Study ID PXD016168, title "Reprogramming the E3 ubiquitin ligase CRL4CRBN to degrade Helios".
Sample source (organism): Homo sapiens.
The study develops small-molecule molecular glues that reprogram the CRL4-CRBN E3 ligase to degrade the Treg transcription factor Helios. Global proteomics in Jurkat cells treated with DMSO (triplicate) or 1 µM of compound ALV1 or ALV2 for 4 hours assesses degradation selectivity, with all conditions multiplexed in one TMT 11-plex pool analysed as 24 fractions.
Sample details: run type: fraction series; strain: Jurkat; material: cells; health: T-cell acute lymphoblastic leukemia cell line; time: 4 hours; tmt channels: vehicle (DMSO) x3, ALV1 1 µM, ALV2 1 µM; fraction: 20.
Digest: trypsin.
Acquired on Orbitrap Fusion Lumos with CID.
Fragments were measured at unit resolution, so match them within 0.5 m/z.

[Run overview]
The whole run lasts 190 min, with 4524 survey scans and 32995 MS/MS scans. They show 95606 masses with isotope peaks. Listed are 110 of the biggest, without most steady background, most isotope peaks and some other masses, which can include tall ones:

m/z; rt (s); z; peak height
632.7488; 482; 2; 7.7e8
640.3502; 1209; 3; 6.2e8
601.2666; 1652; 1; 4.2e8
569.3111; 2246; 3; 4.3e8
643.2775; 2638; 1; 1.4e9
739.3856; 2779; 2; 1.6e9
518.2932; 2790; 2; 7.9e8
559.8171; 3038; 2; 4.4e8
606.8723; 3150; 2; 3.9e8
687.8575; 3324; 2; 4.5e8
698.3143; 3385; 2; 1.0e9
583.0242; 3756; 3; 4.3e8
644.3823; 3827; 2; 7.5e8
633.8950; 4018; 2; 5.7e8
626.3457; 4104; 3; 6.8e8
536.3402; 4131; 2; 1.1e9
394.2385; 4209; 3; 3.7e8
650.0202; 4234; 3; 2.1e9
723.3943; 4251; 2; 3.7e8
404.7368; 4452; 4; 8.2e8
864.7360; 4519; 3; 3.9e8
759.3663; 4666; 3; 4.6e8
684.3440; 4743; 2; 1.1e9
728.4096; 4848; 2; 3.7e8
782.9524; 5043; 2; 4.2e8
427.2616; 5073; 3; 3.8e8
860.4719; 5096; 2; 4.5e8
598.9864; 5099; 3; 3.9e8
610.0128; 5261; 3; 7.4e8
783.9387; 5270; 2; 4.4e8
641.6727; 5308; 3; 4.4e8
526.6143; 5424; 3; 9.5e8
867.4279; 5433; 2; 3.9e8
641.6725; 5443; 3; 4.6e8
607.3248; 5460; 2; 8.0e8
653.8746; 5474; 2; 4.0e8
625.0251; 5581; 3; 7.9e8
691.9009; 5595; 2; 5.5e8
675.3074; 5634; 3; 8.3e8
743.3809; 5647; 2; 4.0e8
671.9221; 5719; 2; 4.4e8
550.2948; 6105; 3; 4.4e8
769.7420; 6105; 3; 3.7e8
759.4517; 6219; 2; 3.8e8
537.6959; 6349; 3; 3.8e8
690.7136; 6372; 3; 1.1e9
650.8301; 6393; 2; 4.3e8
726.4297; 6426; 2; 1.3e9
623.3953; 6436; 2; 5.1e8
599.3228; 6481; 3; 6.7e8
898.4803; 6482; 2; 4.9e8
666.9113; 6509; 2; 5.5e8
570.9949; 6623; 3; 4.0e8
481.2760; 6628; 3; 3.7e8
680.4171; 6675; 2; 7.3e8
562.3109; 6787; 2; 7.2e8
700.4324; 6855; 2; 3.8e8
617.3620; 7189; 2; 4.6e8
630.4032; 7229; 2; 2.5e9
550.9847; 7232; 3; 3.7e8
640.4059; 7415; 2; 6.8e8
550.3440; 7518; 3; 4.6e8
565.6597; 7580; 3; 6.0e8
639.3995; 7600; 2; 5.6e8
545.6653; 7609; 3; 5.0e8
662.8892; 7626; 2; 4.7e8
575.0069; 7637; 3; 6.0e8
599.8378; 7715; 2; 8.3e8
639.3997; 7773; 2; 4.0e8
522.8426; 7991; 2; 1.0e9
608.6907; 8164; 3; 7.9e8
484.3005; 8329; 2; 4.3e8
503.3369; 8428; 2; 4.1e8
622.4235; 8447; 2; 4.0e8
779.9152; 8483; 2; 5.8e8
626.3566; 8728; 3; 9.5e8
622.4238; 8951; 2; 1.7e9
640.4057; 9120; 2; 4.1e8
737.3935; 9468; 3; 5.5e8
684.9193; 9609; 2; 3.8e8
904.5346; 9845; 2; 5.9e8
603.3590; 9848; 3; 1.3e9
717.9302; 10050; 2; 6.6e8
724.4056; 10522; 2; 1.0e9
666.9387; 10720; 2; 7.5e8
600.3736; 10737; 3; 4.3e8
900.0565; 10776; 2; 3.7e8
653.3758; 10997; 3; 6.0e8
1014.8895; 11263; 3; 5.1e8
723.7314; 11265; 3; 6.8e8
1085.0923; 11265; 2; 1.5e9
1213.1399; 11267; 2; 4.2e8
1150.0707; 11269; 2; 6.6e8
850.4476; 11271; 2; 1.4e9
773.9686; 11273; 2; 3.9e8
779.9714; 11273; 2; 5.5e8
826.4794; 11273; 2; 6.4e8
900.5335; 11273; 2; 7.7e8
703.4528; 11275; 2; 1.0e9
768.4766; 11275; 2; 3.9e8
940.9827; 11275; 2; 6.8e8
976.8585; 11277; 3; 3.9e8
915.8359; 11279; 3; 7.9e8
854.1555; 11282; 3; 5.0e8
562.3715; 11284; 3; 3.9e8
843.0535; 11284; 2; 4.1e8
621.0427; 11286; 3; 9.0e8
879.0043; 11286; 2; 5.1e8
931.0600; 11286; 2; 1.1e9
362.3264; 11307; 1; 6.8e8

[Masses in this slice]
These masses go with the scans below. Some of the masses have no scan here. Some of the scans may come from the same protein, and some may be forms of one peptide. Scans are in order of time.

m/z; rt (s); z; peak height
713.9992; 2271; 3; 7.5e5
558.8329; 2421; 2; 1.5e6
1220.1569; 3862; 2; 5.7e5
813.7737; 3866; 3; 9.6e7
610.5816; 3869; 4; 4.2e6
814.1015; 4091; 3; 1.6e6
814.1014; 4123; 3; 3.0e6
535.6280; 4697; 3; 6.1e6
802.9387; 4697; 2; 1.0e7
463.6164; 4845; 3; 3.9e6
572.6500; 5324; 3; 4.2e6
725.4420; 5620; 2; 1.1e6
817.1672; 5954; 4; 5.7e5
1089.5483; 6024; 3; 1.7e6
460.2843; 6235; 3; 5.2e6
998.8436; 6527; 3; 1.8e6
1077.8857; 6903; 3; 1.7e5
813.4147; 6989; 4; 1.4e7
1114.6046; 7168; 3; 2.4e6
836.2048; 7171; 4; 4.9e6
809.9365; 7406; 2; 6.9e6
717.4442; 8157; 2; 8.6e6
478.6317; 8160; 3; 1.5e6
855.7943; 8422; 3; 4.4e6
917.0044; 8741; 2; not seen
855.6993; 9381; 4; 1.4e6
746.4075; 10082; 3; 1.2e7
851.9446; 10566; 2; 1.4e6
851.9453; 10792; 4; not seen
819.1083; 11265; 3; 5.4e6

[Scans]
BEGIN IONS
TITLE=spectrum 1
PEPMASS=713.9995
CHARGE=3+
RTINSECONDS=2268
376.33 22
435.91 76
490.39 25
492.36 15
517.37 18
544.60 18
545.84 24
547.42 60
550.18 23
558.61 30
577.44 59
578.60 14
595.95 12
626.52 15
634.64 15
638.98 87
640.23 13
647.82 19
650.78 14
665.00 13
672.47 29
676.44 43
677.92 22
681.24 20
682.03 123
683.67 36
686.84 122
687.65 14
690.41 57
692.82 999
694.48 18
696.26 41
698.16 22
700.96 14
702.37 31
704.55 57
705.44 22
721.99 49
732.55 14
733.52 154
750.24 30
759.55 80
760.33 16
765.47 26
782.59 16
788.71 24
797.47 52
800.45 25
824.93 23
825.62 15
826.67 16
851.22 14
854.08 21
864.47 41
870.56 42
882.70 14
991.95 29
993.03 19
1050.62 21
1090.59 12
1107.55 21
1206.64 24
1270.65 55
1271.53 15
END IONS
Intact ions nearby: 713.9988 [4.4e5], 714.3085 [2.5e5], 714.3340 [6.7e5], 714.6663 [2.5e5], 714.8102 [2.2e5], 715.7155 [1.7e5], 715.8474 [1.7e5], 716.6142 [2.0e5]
Peptide: [+229.1629]-M[+15.9949]DENEWGYHGEGNK[+229.1629] (prob. 0.99)
Source protein: Inositol-pentakisphosphate 2-kinase (IPPK, Q9H8X2)
Fragment assignments:
376.33 y1
490.39 y2
547.42 y3
676.44 y4
733.52 y5
870.56 y6
435.91 y6(2+)
638.98 y9(2+)
824.93 y12(2+)
864.47 b5
1050.62 b6
1107.55 b7
1270.65 b8
704.55 b9(2+)
797.47 b11(2+)
1271.53 b8 M+1

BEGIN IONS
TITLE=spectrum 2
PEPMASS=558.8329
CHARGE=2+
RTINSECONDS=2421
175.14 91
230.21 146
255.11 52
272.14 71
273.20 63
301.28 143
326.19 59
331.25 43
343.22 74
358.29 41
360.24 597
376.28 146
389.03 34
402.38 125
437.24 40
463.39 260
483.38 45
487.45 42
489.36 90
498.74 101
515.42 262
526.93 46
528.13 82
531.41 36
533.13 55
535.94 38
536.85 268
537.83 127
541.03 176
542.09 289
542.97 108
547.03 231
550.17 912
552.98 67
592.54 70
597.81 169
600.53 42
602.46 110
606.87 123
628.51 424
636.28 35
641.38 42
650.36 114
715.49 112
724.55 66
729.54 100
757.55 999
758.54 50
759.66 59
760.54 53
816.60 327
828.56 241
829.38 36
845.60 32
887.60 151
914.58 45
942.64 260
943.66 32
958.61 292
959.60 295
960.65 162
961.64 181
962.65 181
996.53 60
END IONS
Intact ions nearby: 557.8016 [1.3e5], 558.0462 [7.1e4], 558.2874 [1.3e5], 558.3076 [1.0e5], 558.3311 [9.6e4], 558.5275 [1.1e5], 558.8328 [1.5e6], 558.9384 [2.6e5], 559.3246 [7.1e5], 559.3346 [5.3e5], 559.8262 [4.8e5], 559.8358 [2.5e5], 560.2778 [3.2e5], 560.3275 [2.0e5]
Peptide: [+229.1629]-ATLIEANR (prob. 0.99)
Source protein: Formin-like protein 1 (FMNL1, O95466)
Fragment assignments:
175.14 y1
360.24 y3
489.36 y4
602.46 y5
715.49 y6
358.29 y6(2+)
816.60 y7
301.28 b1
402.38 b2
515.42 b3
628.51 b4
757.55 b5
828.56 b6
942.64 b7
272.14 y2-17
343.22 y3-17
487.45 a3
600.53 a4
729.54 a5
914.58 a7
550.17 precursor-18(2+)
758.54 b5 M+1
829.38 b6 M+1
943.66 b7 M+1

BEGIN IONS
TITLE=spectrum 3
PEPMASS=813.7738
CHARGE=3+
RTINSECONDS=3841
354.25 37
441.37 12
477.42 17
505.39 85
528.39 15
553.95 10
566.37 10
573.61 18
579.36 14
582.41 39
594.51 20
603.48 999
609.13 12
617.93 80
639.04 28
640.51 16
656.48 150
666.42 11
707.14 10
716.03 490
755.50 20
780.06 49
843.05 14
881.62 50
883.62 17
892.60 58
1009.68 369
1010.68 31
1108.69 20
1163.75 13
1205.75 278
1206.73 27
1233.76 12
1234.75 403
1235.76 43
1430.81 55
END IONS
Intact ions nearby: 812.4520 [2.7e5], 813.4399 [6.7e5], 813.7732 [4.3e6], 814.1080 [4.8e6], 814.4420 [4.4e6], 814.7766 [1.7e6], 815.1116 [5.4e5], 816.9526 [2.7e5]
Peptide: [+229.1629]-IGQQPQQPGAPPQQDYTK[+229.1629] (prob. 0.99)
Source protein: Far upstream element-binding protein 2 (KHSRP, Q92945)
Fragment assignments:
477.42 y2
640.51 y3
755.50 y4
1108.69 y7
1205.75 y8
603.48 y8(2+)
639.04 y9(2+)
1430.81 y11
716.03 y11(2+)
780.06 y12(2+)
892.60 y14(2+)
528.39 b3
656.48 b4
881.62 b6
1009.68 b7
505.39 b7(2+)
1163.75 b9
582.41 b9(2+)
1234.75 b10
617.93 b10(2+)
1010.68 b7 M+1
1206.73 y8 M+1
1235.76 b10 M+1

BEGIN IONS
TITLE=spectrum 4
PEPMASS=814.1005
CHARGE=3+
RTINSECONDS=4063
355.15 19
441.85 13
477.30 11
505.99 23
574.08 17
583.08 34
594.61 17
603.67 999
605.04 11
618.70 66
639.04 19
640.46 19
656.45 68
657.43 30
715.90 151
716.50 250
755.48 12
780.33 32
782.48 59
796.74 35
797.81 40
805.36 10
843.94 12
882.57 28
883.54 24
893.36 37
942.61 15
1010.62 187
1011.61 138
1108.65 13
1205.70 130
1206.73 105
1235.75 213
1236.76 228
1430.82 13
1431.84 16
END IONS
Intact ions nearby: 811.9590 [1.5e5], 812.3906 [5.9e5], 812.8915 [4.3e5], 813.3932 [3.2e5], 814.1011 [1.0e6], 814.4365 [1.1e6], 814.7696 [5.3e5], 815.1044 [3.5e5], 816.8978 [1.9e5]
Peptide: [+229.1629]-IGQQPQ[+0.9840]QPGAPPQQDYTK[+229.1629] (prob. 0.30) or [+229.1629]-IGQQ[+0.9840]PQQPGAPPQQDYTK[+229.1629] (prob. 0.25) or [+229.1629]-IGQ[+0.9840]QPQQPGAPPQQDYTK[+229.1629] (prob. 0.25) or [+229.1629]-IGQQPQQ[+0.9840]PGAPPQQDYTK[+229.1629] (prob. 0.15)
Source protein: Far upstream element-binding protein 2 (KHSRP, Q92945)
Fragment assignments (top candidate):
640.46 y3
755.48 y4
1011.61 y6
1108.65 y7
1205.70 y8
603.67 y8(2+)
1430.82 y11
715.90 y11(2+)
780.33 y12(2+)
893.36 y14(2+)
656.45 b4
882.57 b6
1010.62 b7
505.99 b7(2+)
583.08 b9(2+)
1235.75 b10
618.70 b10(2+)
657.43 b4 M+1
1206.73 y8 M+1

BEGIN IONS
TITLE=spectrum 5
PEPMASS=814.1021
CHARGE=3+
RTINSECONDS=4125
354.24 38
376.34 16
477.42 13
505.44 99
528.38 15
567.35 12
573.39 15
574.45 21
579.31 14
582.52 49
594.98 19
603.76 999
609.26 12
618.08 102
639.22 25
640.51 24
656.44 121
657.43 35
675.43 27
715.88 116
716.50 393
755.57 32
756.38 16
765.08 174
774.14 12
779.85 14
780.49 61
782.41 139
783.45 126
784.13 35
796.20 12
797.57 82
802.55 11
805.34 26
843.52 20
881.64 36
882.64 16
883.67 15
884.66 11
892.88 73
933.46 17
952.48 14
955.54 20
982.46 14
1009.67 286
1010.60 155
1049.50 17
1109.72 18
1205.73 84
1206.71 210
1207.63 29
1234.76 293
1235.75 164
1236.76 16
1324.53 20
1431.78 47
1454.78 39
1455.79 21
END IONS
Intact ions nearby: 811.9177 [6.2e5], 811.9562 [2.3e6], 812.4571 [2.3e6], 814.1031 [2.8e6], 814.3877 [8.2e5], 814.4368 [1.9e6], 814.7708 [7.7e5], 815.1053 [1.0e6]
Against scan 3, this peptide measures about 0.98 Da heavier. The peaks in common include scan 3's b10, b10(2+), y3, y4, y8(2+), y11(2+), y12(2+) and y14(2+).
Peptide: [+229.1629]-IGQQPQQPGAPPQ[+0.9840]QDYTK[+229.1629] (prob. 0.60) or [+229.1629]-IGQQPQQPGAPPQQ[+0.9840]DYTK[+229.1629] (prob. 0.35)
Source protein: Far upstream element-binding protein 2 (KHSRP, Q92945)
Fragment assignments (top candidate):
640.51 y3
755.57 y4
1206.71 y8
603.76 y8(2+)
1431.78 y11
716.50 y11(2+)
780.49 y12(2+)
892.88 y14(2+)
528.38 b3
656.44 b4
881.64 b6
1009.67 b7
505.44 b7(2+)
582.52 b9(2+)
1234.76 b10
618.08 b10(2+)
843.52 b14(2+)
756.38 y4 M+1
882.64 b6 M+1
1010.60 b7 M+1
1207.63 y8 M+1
1235.75 b10 M+1

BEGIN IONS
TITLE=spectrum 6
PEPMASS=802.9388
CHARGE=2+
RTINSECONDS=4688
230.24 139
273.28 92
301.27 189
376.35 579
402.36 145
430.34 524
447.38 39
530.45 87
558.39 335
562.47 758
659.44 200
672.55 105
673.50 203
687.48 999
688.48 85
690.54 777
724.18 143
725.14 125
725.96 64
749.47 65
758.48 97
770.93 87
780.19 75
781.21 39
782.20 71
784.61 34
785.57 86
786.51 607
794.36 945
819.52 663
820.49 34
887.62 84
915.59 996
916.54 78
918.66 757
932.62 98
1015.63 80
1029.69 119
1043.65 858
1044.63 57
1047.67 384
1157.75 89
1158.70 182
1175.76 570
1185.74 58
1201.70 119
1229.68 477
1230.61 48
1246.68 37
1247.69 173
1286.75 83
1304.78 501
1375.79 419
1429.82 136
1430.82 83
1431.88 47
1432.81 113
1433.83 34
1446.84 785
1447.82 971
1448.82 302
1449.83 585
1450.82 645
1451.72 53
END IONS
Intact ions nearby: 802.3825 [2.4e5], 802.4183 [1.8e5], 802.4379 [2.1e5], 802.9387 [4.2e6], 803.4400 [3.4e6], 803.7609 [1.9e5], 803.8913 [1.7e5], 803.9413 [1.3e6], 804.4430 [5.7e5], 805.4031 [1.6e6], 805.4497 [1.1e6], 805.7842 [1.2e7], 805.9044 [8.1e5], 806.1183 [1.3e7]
Peptide: [+229.1629]-AEQEVEQWK[+229.1629] (prob. 0.99)
Source protein: Formin-like protein 1 (FMNL1, O95466)
Fragment assignments:
376.35 y1
562.47 y2
690.54 y3
819.52 y4
918.66 y5
1047.67 y6
1175.76 y7
1304.78 y8
301.27 b1
430.34 b2
558.39 b3
687.48 b4
786.51 b5
915.59 b6
1043.65 b7
1229.68 b8
672.55 y3-18
673.50 y3-17
1029.69 y6-18
1157.75 y7-18
1158.70 y7-17
1286.75 y8-18
273.28 a1
402.36 a2
530.45 a3
659.44 a4
758.48 a5
1015.63 a7
1201.70 a8
794.36 precursor-18(2+)
688.48 b4 M+1
820.49 y4 M+1
916.54 b6 M+1
1044.63 b7 M+1
1230.61 b8 M+1

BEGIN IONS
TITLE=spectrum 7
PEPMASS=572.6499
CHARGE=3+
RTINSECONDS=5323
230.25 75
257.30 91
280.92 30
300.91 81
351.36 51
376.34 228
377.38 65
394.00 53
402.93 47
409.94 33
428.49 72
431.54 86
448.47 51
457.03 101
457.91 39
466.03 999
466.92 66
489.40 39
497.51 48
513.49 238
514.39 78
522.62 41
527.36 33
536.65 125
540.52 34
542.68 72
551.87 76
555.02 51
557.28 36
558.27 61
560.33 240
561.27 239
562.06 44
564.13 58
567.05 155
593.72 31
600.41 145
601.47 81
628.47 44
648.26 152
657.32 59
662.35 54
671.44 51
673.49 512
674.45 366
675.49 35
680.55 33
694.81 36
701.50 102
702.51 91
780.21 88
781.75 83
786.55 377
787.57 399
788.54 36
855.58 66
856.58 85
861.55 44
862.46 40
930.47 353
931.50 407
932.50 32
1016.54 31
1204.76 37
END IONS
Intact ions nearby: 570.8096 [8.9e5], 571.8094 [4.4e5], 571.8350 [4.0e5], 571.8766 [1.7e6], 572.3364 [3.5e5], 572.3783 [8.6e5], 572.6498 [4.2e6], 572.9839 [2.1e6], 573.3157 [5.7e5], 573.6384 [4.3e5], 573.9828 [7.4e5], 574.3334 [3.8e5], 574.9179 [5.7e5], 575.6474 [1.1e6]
Peptide: [+229.1629]-VC[+57.0215]ALLS[-18.0106]C[+57.0215]TSHK[+229.1629] (prob. 0.90)
Source protein: Aldo-keto reductase family 1 member B1 (AKR1B1, P15121)
Fragment assignments:
376.34 y1
513.49 y2
257.30 y2(2+)
600.41 y3
300.91 y3(2+)
701.50 y4
351.36 y4(2+)
861.55 y5
431.54 y5(2+)
930.47 y6
466.03 y6(2+)
489.40 b2
560.33 b3
673.49 b4
786.55 b5
855.58 b6
428.49 b6(2+)
457.03 y6-18(2+)
567.05 precursor-18(3+)
377.38 y1 M+1
514.39 y2 M+1

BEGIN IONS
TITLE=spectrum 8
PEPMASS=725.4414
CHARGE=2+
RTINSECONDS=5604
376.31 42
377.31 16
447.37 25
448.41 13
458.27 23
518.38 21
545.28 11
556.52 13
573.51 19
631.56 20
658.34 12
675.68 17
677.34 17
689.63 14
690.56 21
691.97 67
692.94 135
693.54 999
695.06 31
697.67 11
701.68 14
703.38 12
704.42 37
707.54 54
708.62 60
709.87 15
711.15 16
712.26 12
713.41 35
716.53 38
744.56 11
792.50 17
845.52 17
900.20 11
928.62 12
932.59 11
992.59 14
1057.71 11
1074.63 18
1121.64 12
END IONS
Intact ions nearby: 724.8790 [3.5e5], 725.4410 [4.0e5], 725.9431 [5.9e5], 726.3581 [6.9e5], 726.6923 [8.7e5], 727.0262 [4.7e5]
Peptide: [+229.1629]-VEM[+15.9949]TIIAAK[+229.1629] (prob. 0.90)
Source protein: DNA-directed RNA polymerase III subunit RPC6 (POLR3F, Q9H1D9)
Fragment assignments:
376.31 y1
447.37 y2
518.38 y3
458.27 b2
716.53 precursor-18(2+)

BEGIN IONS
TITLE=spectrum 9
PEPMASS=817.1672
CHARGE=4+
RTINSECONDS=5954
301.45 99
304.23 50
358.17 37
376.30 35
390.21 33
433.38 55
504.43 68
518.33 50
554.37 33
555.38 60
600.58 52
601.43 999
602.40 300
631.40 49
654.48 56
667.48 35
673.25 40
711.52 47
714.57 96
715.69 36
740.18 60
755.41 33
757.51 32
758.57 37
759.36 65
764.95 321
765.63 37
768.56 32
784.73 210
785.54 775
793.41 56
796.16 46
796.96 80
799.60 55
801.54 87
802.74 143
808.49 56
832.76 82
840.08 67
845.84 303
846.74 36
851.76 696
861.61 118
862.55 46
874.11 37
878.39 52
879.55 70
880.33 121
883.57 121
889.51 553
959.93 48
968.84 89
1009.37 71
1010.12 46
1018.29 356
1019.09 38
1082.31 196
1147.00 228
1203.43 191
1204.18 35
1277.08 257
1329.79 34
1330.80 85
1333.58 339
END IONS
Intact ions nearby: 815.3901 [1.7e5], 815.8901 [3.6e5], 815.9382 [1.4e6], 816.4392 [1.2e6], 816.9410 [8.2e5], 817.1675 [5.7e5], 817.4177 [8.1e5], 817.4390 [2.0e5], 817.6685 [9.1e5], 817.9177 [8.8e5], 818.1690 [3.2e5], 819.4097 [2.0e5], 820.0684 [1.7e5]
Peptide: [+229.1629]-GGPPGQFHDNANGGQNGTVQEIM[+15.9949]IPAGK[+229.1629] (prob. 0.99)
Source protein: Far upstream element-binding protein 2 (KHSRP, Q92945)
Fragment assignments:
376.30 y1
433.38 y2
601.43 y4
301.45 y4(2+)
714.57 y5
861.61 y6
1330.80 y10
654.48 b11(2+)
711.52 b12(2+)
768.56 b14(2+)
832.76 b15(2+)
889.51 b16(2+)
968.84 b18(2+)
1018.29 b19(2+)
1082.31 b20(2+)
1147.00 b21(2+)
1203.43 b22(2+)
1277.08 b23(2+)
1333.58 b24(2+)
880.33 b16-18(2+)
602.40 y4 M+1
715.69 y5 M+1
862.55 y6 M+1

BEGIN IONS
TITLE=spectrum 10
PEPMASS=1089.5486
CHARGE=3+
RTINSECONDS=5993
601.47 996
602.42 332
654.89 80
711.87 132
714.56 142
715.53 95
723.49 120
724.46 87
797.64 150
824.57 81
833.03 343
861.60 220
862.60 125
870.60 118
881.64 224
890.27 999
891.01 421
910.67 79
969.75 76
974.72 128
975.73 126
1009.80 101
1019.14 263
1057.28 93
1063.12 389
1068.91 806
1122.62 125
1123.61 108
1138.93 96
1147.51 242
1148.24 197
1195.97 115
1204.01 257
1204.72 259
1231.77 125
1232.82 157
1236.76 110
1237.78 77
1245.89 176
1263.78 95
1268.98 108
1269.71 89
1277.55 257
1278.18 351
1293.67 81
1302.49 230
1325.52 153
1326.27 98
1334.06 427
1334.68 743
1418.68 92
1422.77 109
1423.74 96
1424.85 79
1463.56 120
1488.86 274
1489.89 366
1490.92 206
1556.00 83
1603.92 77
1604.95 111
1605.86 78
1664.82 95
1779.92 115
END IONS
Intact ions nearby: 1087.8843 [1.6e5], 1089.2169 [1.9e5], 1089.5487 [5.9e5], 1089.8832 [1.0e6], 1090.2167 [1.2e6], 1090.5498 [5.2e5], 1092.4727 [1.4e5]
Peptide: [+229.1629]-GGPPGQFHDNAN[+0.9840]GGQNGTVQEIM[+15.9949]IPAGK[+229.1629] (prob. 0.50) or [+229.1629]-GGPPGQFHDN[+0.9840]ANGGQNGTVQEIM[+15.9949]IPAGK[+229.1629] (prob. 0.25)
Source protein: Far upstream element-binding protein 2 (KHSRP, Q92945), if the peptide is right
Fragment assignments (top candidate):
601.47 y4
714.56 y5
861.60 y6
974.72 y7
1231.77 y9
1488.86 y12
910.67 y24(3+)
723.49 b6
870.60 b7
1122.62 b9
1236.76 b10
1422.77 b12
711.87 b12(2+)
1664.82 b15
833.03 b15(2+)
890.27 b16(2+)
1147.51 b21(2+)
1204.01 b22(2+)
1277.55 b23(2+)
1334.06 b24(2+)
1263.78 y22-18(2+)
602.42 y4 M+1
862.60 y6 M+1
1123.61 b9 M+1
1237.78 b10 M+1
1423.74 b12 M+1

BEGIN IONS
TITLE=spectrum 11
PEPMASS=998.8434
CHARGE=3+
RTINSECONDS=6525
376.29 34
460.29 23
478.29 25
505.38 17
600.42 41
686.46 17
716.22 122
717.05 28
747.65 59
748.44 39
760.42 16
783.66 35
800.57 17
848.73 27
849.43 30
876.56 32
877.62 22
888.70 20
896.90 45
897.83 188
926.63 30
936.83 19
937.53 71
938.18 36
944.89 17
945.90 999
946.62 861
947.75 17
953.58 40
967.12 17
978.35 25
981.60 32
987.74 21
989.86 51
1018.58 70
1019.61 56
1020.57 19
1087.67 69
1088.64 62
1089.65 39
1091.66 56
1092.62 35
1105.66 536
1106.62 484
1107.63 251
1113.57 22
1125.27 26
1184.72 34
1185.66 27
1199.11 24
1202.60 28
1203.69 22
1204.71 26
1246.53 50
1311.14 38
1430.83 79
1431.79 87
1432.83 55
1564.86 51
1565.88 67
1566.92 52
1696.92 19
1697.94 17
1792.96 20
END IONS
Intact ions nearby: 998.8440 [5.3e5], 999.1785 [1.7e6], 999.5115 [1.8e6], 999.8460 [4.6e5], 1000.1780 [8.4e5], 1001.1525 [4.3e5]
Peptide: [+229.1629]-SLAVC[+57.0215]EESPPPPAPEISQENQEK[+229.1629] (prob. 0.99)
Source protein: R3H domain-containing protein 1 (R3HDM1, Q15032)
Fragment assignments:
376.29 y1
505.38 y2
876.56 y5
1091.66 y7
1204.71 y8
1430.83 y10
716.22 y10(2+)
848.73 y13(2+)
1792.96 y14
945.90 y15(2+)
600.42 b4
760.42 b5
1018.58 b7
1105.66 b8
1202.60 b9
1564.86 b13
1087.67 b8-18
1184.72 b9-18
877.62 y5 M+1
1019.61 b7 M+1
1092.62 y7 M+1
1185.66 b9-18 M+1
1203.69 b9 M+1
1431.79 y10 M+1

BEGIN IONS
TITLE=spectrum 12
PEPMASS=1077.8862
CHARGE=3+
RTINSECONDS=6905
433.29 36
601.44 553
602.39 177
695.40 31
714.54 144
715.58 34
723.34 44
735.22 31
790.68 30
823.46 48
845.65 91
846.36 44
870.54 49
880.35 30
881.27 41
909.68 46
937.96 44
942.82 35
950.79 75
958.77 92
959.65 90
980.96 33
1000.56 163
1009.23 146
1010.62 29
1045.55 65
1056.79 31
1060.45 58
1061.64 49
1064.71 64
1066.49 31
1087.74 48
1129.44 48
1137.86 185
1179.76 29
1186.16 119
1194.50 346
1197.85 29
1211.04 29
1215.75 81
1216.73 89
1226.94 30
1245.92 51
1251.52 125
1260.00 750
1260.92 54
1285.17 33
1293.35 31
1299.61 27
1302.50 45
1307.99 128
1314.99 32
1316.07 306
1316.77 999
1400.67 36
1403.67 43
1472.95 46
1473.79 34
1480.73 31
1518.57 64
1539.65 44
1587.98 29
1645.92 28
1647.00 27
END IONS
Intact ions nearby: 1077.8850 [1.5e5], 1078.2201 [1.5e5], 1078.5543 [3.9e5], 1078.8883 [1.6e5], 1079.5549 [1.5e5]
Relative to scan 9, the neutral mass is about 34.00 Da lighter. The peaks in common include that scan's y2, y4 and y5. Moved by the same mass, divided by the ion's charge: scan 9's b23(2+) to 1260.00.
Peptide: [+229.1629]-GGPPGQFHD[-18.0106]NANGGQNGTVQEIMIPAGK[+229.1629] (prob. 0.80)
Source protein: Far upstream element-binding protein 2 (KHSRP, Q92945), if the peptide is right
Fragment assignments:
433.29 y2
601.44 y4
714.54 y5
845.65 y6
958.77 y7
1087.74 y8
1215.75 y9
1472.95 y12
723.34 b6
870.54 b7
1403.67 b12
1645.92 b15
823.46 b15(2+)
1009.23 b19(2+)
1137.86 b21(2+)
1194.50 b22(2+)
1260.00 b23(2+)
1316.07 b24(2+)
602.39 y4 M+1
715.58 y5 M+1
1473.79 y12 M+1
1647.00 b15 M+1

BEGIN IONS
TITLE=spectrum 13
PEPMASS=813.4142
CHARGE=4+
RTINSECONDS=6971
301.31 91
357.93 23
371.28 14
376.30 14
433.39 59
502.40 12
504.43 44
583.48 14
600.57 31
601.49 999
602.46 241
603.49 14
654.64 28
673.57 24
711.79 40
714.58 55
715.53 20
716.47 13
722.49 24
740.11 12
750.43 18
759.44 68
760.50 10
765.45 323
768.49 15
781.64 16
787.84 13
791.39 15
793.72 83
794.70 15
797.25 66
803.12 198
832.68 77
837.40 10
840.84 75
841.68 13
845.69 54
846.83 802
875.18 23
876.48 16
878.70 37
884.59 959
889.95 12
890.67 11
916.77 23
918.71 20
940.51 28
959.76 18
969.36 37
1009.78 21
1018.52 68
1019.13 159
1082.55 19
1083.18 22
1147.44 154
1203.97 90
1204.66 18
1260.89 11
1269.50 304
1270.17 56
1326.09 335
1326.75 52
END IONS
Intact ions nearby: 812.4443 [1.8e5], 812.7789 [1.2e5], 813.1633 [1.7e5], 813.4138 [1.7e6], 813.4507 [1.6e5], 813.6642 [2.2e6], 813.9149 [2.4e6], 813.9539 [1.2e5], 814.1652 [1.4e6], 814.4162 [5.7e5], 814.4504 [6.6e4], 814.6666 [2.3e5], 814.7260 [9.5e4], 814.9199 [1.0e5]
Relative to scan 9, this peptide measures about 15.01 Da lighter. Shared peaks include scan 9's b11(2+), b19(2+), b21(2+), y2, y4, y4(2+) and y5. Shifted by that mass, divided by the ion's charge: that scan's b23(2+) to 1269.50, b24(2+) to 1326.09.
Peptide: [+229.1629]-GGPPGQFHDNAN[+0.9840]GGQNGTVQEIMIPAGK[+229.1629] (prob. 0.55) or [+229.1629]-GGPPGQFHDNANGGQN[+0.9840]GTVQEIMIPAGK[+229.1629] (prob. 0.15) or [+229.1629]-GGPPGQFHDN[+0.9840]ANGGQNGTVQEIMIPAGK[+229.1629] (prob. 0.15) or [+229.1629]-GGPPGQ[+0.9840]FHDNANGGQNGTVQEIMIPAGK[+229.1629] (prob. 0.05)
Source protein: Far upstream element-binding protein 2 (KHSRP, Q92945)
Fragment assignments (top candidate):
433.39 y2
504.43 y3
601.49 y4
301.31 y4(2+)
714.58 y5
357.93 y5(2+)
845.69 y6
654.64 b11(2+)
1018.52 b19(2+)
1147.44 b21(2+)
1203.97 b22(2+)
1269.50 b23(2+)
1326.09 b24(2+)
602.46 y4 M+1
715.53 y5 M+1

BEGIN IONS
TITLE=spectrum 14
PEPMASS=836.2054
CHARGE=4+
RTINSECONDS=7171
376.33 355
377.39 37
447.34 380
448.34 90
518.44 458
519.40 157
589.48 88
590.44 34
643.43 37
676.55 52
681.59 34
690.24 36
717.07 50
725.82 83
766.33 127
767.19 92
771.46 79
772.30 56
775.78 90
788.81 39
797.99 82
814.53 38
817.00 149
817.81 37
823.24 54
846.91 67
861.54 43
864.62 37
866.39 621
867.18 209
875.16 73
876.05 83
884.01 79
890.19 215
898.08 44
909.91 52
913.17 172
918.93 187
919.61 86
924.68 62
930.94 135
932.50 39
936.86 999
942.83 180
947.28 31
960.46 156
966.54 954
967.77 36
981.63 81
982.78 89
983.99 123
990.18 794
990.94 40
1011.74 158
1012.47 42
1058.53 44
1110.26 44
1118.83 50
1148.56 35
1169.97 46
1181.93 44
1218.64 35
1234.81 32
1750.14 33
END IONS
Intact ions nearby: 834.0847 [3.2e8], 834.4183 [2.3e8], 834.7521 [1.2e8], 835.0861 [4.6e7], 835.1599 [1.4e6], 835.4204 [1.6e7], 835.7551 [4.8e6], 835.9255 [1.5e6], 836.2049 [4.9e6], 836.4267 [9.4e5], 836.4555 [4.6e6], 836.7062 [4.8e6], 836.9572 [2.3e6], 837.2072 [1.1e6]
Peptide: [+229.1629]-GTGVVQPLPAAQTVTVSQGSQTEAESAAAK[+229.1629] (prob. 0.90)
Source protein: Polyhomeotic-like protein 1 (PHC1, P78364)
Fragment assignments:
376.33 y1
447.34 y2
518.44 y3
589.48 y4
676.55 y5
1234.81 y10
846.91 y15(2+)
947.28 y17(2+)
643.43 b5
771.46 b6
981.63 b8
725.82 b13(2+)
875.16 b16(2+)
918.93 b17(2+)
982.78 b18(2+)
1118.83 b21(2+)
866.39 b16-18(2+)
377.39 y1 M+1
448.34 y2 M+1
519.40 y3 M+1
590.44 y4 M+1

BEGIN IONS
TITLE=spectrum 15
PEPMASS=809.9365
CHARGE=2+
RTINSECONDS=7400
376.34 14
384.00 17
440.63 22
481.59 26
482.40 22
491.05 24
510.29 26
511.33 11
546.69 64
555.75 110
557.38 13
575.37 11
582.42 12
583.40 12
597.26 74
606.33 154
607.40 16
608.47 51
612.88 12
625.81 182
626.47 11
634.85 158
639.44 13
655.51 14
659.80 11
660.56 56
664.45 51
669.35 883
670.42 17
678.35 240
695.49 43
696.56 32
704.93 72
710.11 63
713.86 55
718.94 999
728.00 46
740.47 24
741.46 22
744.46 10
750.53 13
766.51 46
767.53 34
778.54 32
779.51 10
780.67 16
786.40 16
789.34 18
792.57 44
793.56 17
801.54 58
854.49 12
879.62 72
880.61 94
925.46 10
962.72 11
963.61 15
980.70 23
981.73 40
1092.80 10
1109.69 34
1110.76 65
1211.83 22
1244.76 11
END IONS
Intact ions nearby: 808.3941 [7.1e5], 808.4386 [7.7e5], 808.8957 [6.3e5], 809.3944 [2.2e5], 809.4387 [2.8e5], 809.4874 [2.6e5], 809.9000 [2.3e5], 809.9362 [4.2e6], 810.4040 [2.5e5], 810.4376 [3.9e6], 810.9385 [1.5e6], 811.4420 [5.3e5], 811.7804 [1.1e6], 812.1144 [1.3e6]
Peptide: [+229.1629]-NHTLALTETGSVF (prob. 0.99)
Source protein: Protein RCC2 (RCC2, Q9P258)
Fragment assignments:
510.29 y5
740.47 y7
695.49 b4
766.51 b5
879.62 b6
980.70 b7
1109.69 b8
555.75 b8(2+)
606.33 b9(2+)
634.85 b10(2+)
678.35 b4-17
625.81 b10-18(2+) or b10-17(2+)
511.33 y5 M+1

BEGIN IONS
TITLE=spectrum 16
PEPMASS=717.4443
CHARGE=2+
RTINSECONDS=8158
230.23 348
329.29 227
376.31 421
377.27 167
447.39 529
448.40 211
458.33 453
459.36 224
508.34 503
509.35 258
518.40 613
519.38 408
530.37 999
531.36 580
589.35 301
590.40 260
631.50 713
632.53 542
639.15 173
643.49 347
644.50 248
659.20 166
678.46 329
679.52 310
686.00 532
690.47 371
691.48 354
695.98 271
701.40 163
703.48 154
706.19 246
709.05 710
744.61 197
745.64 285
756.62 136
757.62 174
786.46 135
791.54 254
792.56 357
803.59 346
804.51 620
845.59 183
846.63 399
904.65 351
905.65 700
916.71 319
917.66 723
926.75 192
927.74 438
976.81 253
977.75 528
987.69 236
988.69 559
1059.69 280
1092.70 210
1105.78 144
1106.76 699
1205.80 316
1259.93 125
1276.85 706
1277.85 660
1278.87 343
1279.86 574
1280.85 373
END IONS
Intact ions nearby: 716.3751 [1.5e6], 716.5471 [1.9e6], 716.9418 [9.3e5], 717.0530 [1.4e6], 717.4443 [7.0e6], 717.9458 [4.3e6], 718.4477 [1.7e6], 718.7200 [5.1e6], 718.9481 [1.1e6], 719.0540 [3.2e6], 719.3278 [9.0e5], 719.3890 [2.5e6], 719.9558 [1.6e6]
Compared with scan 8, this peptide measures about 15.99 Da lighter. Shared peaks include that scan's b2, y1, y2 and y3.
Peptide: [+229.1629]-VEMTIIAAK[+229.1629] (prob. 0.99)
Source protein: DNA-directed RNA polymerase III subunit RPC6 (POLR3F, Q9H1D9)
Fragment assignments:
376.31 y1
447.39 y2
518.40 y3
631.50 y4
744.61 y5
845.59 y6
976.81 y7
1105.78 y8
329.29 b1
458.33 b2
589.35 b3
690.47 b4
803.59 b5
916.71 b6
987.69 b7
448.40 y2 M+1

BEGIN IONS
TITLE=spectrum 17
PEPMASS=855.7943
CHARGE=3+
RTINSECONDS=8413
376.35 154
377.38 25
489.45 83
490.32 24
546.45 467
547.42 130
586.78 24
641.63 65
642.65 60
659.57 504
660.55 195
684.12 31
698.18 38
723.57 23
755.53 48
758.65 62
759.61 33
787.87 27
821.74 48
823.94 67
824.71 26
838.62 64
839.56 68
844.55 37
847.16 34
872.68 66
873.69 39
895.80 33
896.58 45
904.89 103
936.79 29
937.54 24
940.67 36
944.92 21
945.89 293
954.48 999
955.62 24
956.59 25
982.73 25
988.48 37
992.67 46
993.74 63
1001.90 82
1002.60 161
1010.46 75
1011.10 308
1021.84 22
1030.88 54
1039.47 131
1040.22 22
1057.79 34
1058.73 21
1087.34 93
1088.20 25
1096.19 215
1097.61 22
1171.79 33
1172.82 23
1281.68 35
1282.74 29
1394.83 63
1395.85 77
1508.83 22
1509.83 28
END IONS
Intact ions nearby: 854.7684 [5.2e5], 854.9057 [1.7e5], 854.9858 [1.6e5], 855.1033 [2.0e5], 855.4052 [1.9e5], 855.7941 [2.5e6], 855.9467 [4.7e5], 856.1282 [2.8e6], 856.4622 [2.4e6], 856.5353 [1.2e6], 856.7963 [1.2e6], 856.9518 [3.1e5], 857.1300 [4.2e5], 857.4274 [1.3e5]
Peptide: NGLLTEHNIC[+57.0215]EINGQNVIGLK[+229.1629] (prob. 0.99)
Source protein: Syntenin-1 (SDCBP, O00560)
Fragment assignments:
376.35 y1
489.45 y2
546.45 y3
659.57 y4
758.65 y5
872.68 y6
1057.79 y8
1171.79 y9
992.67 b9
1281.68 b11
1394.83 b12
1508.83 b13
904.89 b16(2+)
1039.47 b19(2+)
982.73 y7-18
1087.34 b20-17(2+)
1001.90 b18-18(2+) or b18-17(2+)
377.38 y1 M+1
490.32 y2 M+1
547.42 y3 M+1
660.55 y4 M+1
759.61 y5 M+1
873.69 y6 M+1
1058.73 y8 M+1
1172.82 y9 M+1
1282.74 b11 M+1

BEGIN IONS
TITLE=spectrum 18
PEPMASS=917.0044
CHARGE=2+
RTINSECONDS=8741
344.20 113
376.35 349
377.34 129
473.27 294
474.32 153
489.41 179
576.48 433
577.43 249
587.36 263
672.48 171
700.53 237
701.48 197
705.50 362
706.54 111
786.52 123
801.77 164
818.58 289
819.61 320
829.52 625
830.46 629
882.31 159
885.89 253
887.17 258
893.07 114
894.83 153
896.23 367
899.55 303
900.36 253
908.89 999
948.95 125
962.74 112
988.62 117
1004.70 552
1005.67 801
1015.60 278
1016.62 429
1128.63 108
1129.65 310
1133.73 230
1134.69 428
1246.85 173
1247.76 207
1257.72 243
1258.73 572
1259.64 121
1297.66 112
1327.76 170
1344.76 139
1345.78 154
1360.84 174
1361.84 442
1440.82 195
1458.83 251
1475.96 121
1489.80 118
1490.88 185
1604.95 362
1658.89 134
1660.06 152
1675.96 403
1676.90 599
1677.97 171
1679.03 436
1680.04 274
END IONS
Peptide: [+229.1629]-NENLEGELESLK[+229.1629] (prob. 0.99)
Source protein: Centriolin (CNTRL, Q7Z7A1)
Fragment assignments:
376.35 y1
489.41 y2
576.48 y3
705.50 y4
818.58 y5
1004.70 y7
1133.73 y8
1246.85 y9
1360.84 y10
1489.80 y11
344.20 b1
473.27 b2
587.36 b3
700.53 b4
829.52 b5
1015.60 b7
1128.63 b8
1257.72 b9
1344.76 b10
1327.76 b10-17
1440.82 b11-17
672.48 a4
908.89 precursor-17(2+)
706.54 y4 M+1

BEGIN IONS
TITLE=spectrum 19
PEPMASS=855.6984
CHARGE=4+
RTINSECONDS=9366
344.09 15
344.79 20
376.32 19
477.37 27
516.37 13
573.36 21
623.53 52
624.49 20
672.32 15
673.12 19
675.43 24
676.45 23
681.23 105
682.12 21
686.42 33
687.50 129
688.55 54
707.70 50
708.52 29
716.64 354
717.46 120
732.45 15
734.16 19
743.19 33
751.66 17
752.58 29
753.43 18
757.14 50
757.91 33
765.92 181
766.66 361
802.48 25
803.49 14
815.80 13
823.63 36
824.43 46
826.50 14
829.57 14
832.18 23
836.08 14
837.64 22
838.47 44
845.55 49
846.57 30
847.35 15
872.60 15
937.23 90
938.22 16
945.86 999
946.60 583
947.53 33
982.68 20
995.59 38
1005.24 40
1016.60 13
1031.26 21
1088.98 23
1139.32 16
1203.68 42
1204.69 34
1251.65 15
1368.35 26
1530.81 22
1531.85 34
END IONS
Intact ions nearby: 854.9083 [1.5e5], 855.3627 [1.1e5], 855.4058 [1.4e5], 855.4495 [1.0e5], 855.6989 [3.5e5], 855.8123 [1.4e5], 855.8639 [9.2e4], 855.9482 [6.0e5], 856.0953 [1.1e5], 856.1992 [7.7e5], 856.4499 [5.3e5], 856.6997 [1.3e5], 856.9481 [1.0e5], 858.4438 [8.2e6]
Peptide: [+229.1629]-M[+15.9949]GQLGLGNQTDAVPSPAQIM[+15.9949]YNGQPITK[+229.1629] (prob. 0.90)
Source protein: Protein RCC2 (RCC2, Q9P258)
Fragment assignments:
477.37 y2
687.50 y4
945.86 y15(2+)
675.43 b4
845.55 b6
681.23 b11(2+)
716.64 b12(2+)
1530.81 b13
765.92 b13(2+)
573.36 y3-17
688.55 y4 M+1
846.57 b6 M+1

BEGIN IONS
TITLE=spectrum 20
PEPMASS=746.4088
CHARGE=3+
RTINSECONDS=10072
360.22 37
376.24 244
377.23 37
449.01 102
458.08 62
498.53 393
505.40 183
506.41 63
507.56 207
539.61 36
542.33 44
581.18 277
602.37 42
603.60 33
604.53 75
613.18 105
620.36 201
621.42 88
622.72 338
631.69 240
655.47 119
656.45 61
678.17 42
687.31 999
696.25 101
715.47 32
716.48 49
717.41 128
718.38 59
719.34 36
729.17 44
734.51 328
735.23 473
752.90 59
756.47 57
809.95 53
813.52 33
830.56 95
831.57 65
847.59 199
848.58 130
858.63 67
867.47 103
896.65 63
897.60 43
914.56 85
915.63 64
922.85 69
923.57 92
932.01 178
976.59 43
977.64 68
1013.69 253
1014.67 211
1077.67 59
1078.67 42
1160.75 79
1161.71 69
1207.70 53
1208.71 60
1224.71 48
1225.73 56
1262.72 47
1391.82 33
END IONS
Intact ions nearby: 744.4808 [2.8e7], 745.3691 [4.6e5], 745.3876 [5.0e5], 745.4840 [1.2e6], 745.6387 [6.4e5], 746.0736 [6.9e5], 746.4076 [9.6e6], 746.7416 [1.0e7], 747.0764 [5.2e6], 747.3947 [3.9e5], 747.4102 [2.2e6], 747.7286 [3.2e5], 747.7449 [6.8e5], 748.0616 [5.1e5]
Peptide: [+229.1629]-PSQITGTVFTELNDEK[+229.1629] (prob. 0.99)
Source protein: Formin-like protein 1 (FMNL1, O95466)
Fragment assignments:
376.24 y1
505.40 y2
620.36 y3
734.51 y4
847.59 y5
976.59 y6
1077.67 y7
1224.71 y8
613.18 y8(2+)
542.33 b3
655.47 b4
756.47 b5
813.52 b6
914.56 b7
1013.69 b8
507.56 b8(2+)
1160.75 b9
581.18 b9(2+)
631.69 b10(2+)
696.25 b11(2+)
602.37 y3-18
716.48 y4-18
717.41 y4-17
830.56 y5-17
1207.70 y8-17
896.65 b7-18
498.53 b8-18(2+)
622.72 b10-18(2+)
687.31 b11-18(2+)
377.23 y1 M+1
506.41 y2 M+1
621.42 y3 M+1
656.45 b4 M+1
718.38 y4-17 M+1
831.57 y5-17 M+1
1078.67 y7 M+1
1161.71 b9 M+1

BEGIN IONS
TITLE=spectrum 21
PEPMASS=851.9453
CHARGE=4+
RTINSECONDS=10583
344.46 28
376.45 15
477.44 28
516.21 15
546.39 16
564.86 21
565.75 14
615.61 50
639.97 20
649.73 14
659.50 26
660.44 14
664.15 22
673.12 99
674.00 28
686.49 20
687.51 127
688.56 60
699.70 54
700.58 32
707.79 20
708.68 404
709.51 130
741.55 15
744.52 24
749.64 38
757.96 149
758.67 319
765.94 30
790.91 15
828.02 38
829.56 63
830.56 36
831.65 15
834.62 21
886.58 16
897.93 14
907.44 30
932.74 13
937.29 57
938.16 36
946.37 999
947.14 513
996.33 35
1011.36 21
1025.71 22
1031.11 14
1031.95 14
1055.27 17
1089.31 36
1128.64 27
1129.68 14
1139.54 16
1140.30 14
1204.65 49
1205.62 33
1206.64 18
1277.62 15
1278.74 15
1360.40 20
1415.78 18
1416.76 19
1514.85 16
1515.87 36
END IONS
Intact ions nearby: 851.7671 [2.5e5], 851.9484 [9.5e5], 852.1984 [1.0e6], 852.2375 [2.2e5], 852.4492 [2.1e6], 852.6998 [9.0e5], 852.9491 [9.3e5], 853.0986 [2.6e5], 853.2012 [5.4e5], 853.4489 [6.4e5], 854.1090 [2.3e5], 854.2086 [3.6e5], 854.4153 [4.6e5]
Against scan 19, the neutral mass is about 15.01 Da lighter. Shared peaks include scan 19's y2 and y4. Moved by the same mass, divided by the ion's charge: scan 19's b12(2+) to 708.68, b13(2+) to 757.96.
Peptide: [+229.1629]-MGQLGLGNQTDAVPSPAQIM[+15.9949]YN[+0.9840]GQPITK[+229.1629] (prob. 0.70) or [+229.1629]-MGQLGLGNQTDAVPSPAQ[+0.9840]IM[+15.9949]YNGQPITK[+229.1629] (prob. 0.10)
Source protein: Protein RCC2 (RCC2, Q9P258), if the peptide is right
Fragment assignments (top candidate):
477.44 y2
687.51 y4
344.46 y4(2+)
946.37 y15(2+)
659.50 b4
829.56 b6
1128.64 b9
673.12 b11(2+)
708.68 b12(2+)
757.96 b13(2+)
660.44 b4 M+1
688.56 y4 M+1
830.56 b6 M+1
1129.68 b9 M+1

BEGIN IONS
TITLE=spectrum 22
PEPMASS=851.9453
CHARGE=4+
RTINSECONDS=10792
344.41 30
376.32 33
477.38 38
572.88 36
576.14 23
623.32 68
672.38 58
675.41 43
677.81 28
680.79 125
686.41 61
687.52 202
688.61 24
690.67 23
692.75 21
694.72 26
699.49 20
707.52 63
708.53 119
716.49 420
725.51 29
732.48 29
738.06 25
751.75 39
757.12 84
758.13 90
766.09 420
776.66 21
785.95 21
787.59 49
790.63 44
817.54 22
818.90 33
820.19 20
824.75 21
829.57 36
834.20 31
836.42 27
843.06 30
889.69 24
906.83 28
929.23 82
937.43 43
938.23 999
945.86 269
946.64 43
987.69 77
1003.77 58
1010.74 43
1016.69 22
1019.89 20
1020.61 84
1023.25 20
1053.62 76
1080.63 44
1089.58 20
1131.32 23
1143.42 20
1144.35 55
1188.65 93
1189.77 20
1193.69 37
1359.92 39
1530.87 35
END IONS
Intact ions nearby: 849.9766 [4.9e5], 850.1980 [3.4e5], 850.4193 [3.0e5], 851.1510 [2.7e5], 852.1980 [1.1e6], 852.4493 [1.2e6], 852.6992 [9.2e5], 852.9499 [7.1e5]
Compared with scan 19, the neutral mass is about 15.01 Da lighter. Shared peaks include scan 19's b4, b11(2+), b12(2+), b13, b13(2+), y2 and y4. Moved by the same mass, divided by the ion's charge: scan 19's y15(2+) to 938.23.
Peptide: [+229.1629]-M[+15.9949]GQLGLGNQTDAVPSPAQIMYN[+0.9840]GQPITK[+229.1629] (prob. 0.80)
Source protein: Protein RCC2 (RCC2, Q9P258), if the peptide is right
Fragment assignments:
376.32 y1
477.38 y2
687.52 y4
344.41 y4(2+)
889.69 y14(2+)
938.23 y15(2+)
1080.63 y18(2+)
1131.32 y19(2+)
675.41 b4
732.48 b5
1016.69 b8
680.79 b11(2+)
716.49 b12(2+)
1530.87 b13
766.09 b13(2+)
1359.92 b24(2+)
929.23 y15-18(2+)
757.12 b13-18(2+)
688.61 y4 M+1

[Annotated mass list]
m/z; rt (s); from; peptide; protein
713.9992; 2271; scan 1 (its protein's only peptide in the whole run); [+229.1629]-M[+15.9949]DENEWGYHGEGNK[+229.1629]; IPPK (rests on one peptide)
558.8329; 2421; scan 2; [+229.1629]-ATLIEANR; FMNL1
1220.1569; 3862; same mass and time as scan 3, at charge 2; [+229.1629]-IGQQPQQPGAPPQQDYTK[+229.1629]; KHSRP
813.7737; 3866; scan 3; [+229.1629]-IGQQPQQPGAPPQQDYTK[+229.1629]; KHSRP
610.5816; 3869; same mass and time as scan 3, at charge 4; [+229.1629]-IGQQPQQPGAPPQQDYTK[+229.1629]; KHSRP
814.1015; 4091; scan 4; [+229.1629]-IGQQPQ[+0.9840]QPGAPPQQDYTK[+229.1629] (site uncertain); KHSRP
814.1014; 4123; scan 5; [+229.1629]-IGQQPQQPGAPPQ[+0.9840]QDYTK[+229.1629] (site uncertain); KHSRP
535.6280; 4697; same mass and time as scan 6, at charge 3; [+229.1629]-AEQEVEQWK[+229.1629]; FMNL1
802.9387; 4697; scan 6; [+229.1629]-AEQEVEQWK[+229.1629]; FMNL1
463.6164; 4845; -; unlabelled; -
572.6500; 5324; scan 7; [+229.1629]-VC[+57.0215]ALLS[-18.0106]C[+57.0215]TSHK[+229.1629]; AKR1B1
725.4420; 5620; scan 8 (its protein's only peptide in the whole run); [+229.1629]-VEM[+15.9949]TIIAAK[+229.1629]; POLR3F (rests on one peptide)
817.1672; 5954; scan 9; [+229.1629]-GGPPGQFHDNANGGQNGTVQEIM[+15.9949]IPAGK[+229.1629]; KHSRP
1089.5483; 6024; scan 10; [+229.1629]-GGPPGQFHDNAN[+0.9840]GGQNGTVQEIM[+15.9949]IPAGK[+229.1629] (only a guess); KHSRP, if the peptide is right
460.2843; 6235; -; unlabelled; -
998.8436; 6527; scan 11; [+229.1629]-SLAVC[+57.0215]EESPPPPAPEISQENQEK[+229.1629]; R3HDM1
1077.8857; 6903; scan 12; [+229.1629]-GGPPGQFHD[-18.0106]NANGGQNGTVQEIMIPAGK[+229.1629] (uncertain); KHSRP, if the peptide is right
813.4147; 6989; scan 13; [+229.1629]-GGPPGQFHDNAN[+0.9840]GGQNGTVQEIMIPAGK[+229.1629] (site uncertain); KHSRP
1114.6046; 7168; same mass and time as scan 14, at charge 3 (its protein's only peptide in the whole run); [+229.1629]-GTGVVQPLPAAQTVTVSQGSQTEAESAAAK[+229.1629]; PHC1 (rests on one peptide)
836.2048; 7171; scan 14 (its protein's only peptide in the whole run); [+229.1629]-GTGVVQPLPAAQTVTVSQGSQTEAESAAAK[+229.1629]; PHC1 (rests on one peptide)
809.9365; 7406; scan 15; [+229.1629]-NHTLALTETGSVF; RCC2
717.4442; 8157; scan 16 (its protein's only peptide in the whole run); [+229.1629]-VEMTIIAAK[+229.1629]; POLR3F (rests on one peptide)
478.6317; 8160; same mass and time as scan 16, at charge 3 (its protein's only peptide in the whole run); [+229.1629]-VEMTIIAAK[+229.1629]; POLR3F (rests on one peptide)
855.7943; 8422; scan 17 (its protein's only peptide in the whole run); NGLLTEHNIC[+57.0215]EINGQNVIGLK[+229.1629]; SDCBP (rests on one peptide)
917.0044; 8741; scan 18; [+229.1629]-NENLEGELESLK[+229.1629]; CNTRL
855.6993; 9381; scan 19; [+229.1629]-M[+15.9949]GQLGLGNQTDAVPSPAQIM[+15.9949]YNGQPITK[+229.1629]; RCC2
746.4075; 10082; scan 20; [+229.1629]-PSQITGTVFTELNDEK[+229.1629]; FMNL1
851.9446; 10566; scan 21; [+229.1629]-MGQLGLGNQTDAVPSPAQIM[+15.9949]YN[+0.9840]GQPITK[+229.1629] (uncertain); RCC2, if the peptide is right
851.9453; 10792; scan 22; [+229.1629]-M[+15.9949]GQLGLGNQTDAVPSPAQIMYN[+0.9840]GQPITK[+229.1629] (uncertain); RCC2, if the peptide is right
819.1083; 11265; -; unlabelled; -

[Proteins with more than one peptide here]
- Scans 2, 6 and 20: 3 peptides of Formin-like protein 1 (FMNL1, O95466). These scans cover residues 652-667, 707-714 and 1000-1008 of its 1100 residues.
- Scans 3, 4, 5, 9 and 13: 2 peptides of Far upstream element-binding protein 2 (KHSRP, Q92945). These scans cover residues 217-244 and 629-646 of its 711 residues. Scans 10 and 12 may belong here too.
- Scans 15 and 19: 2 peptides of Protein RCC2 (RCC2, Q9P258). These scans cover residues 212-224 and 231-258 of its 522 residues. Scans 21 and 22 may belong here too.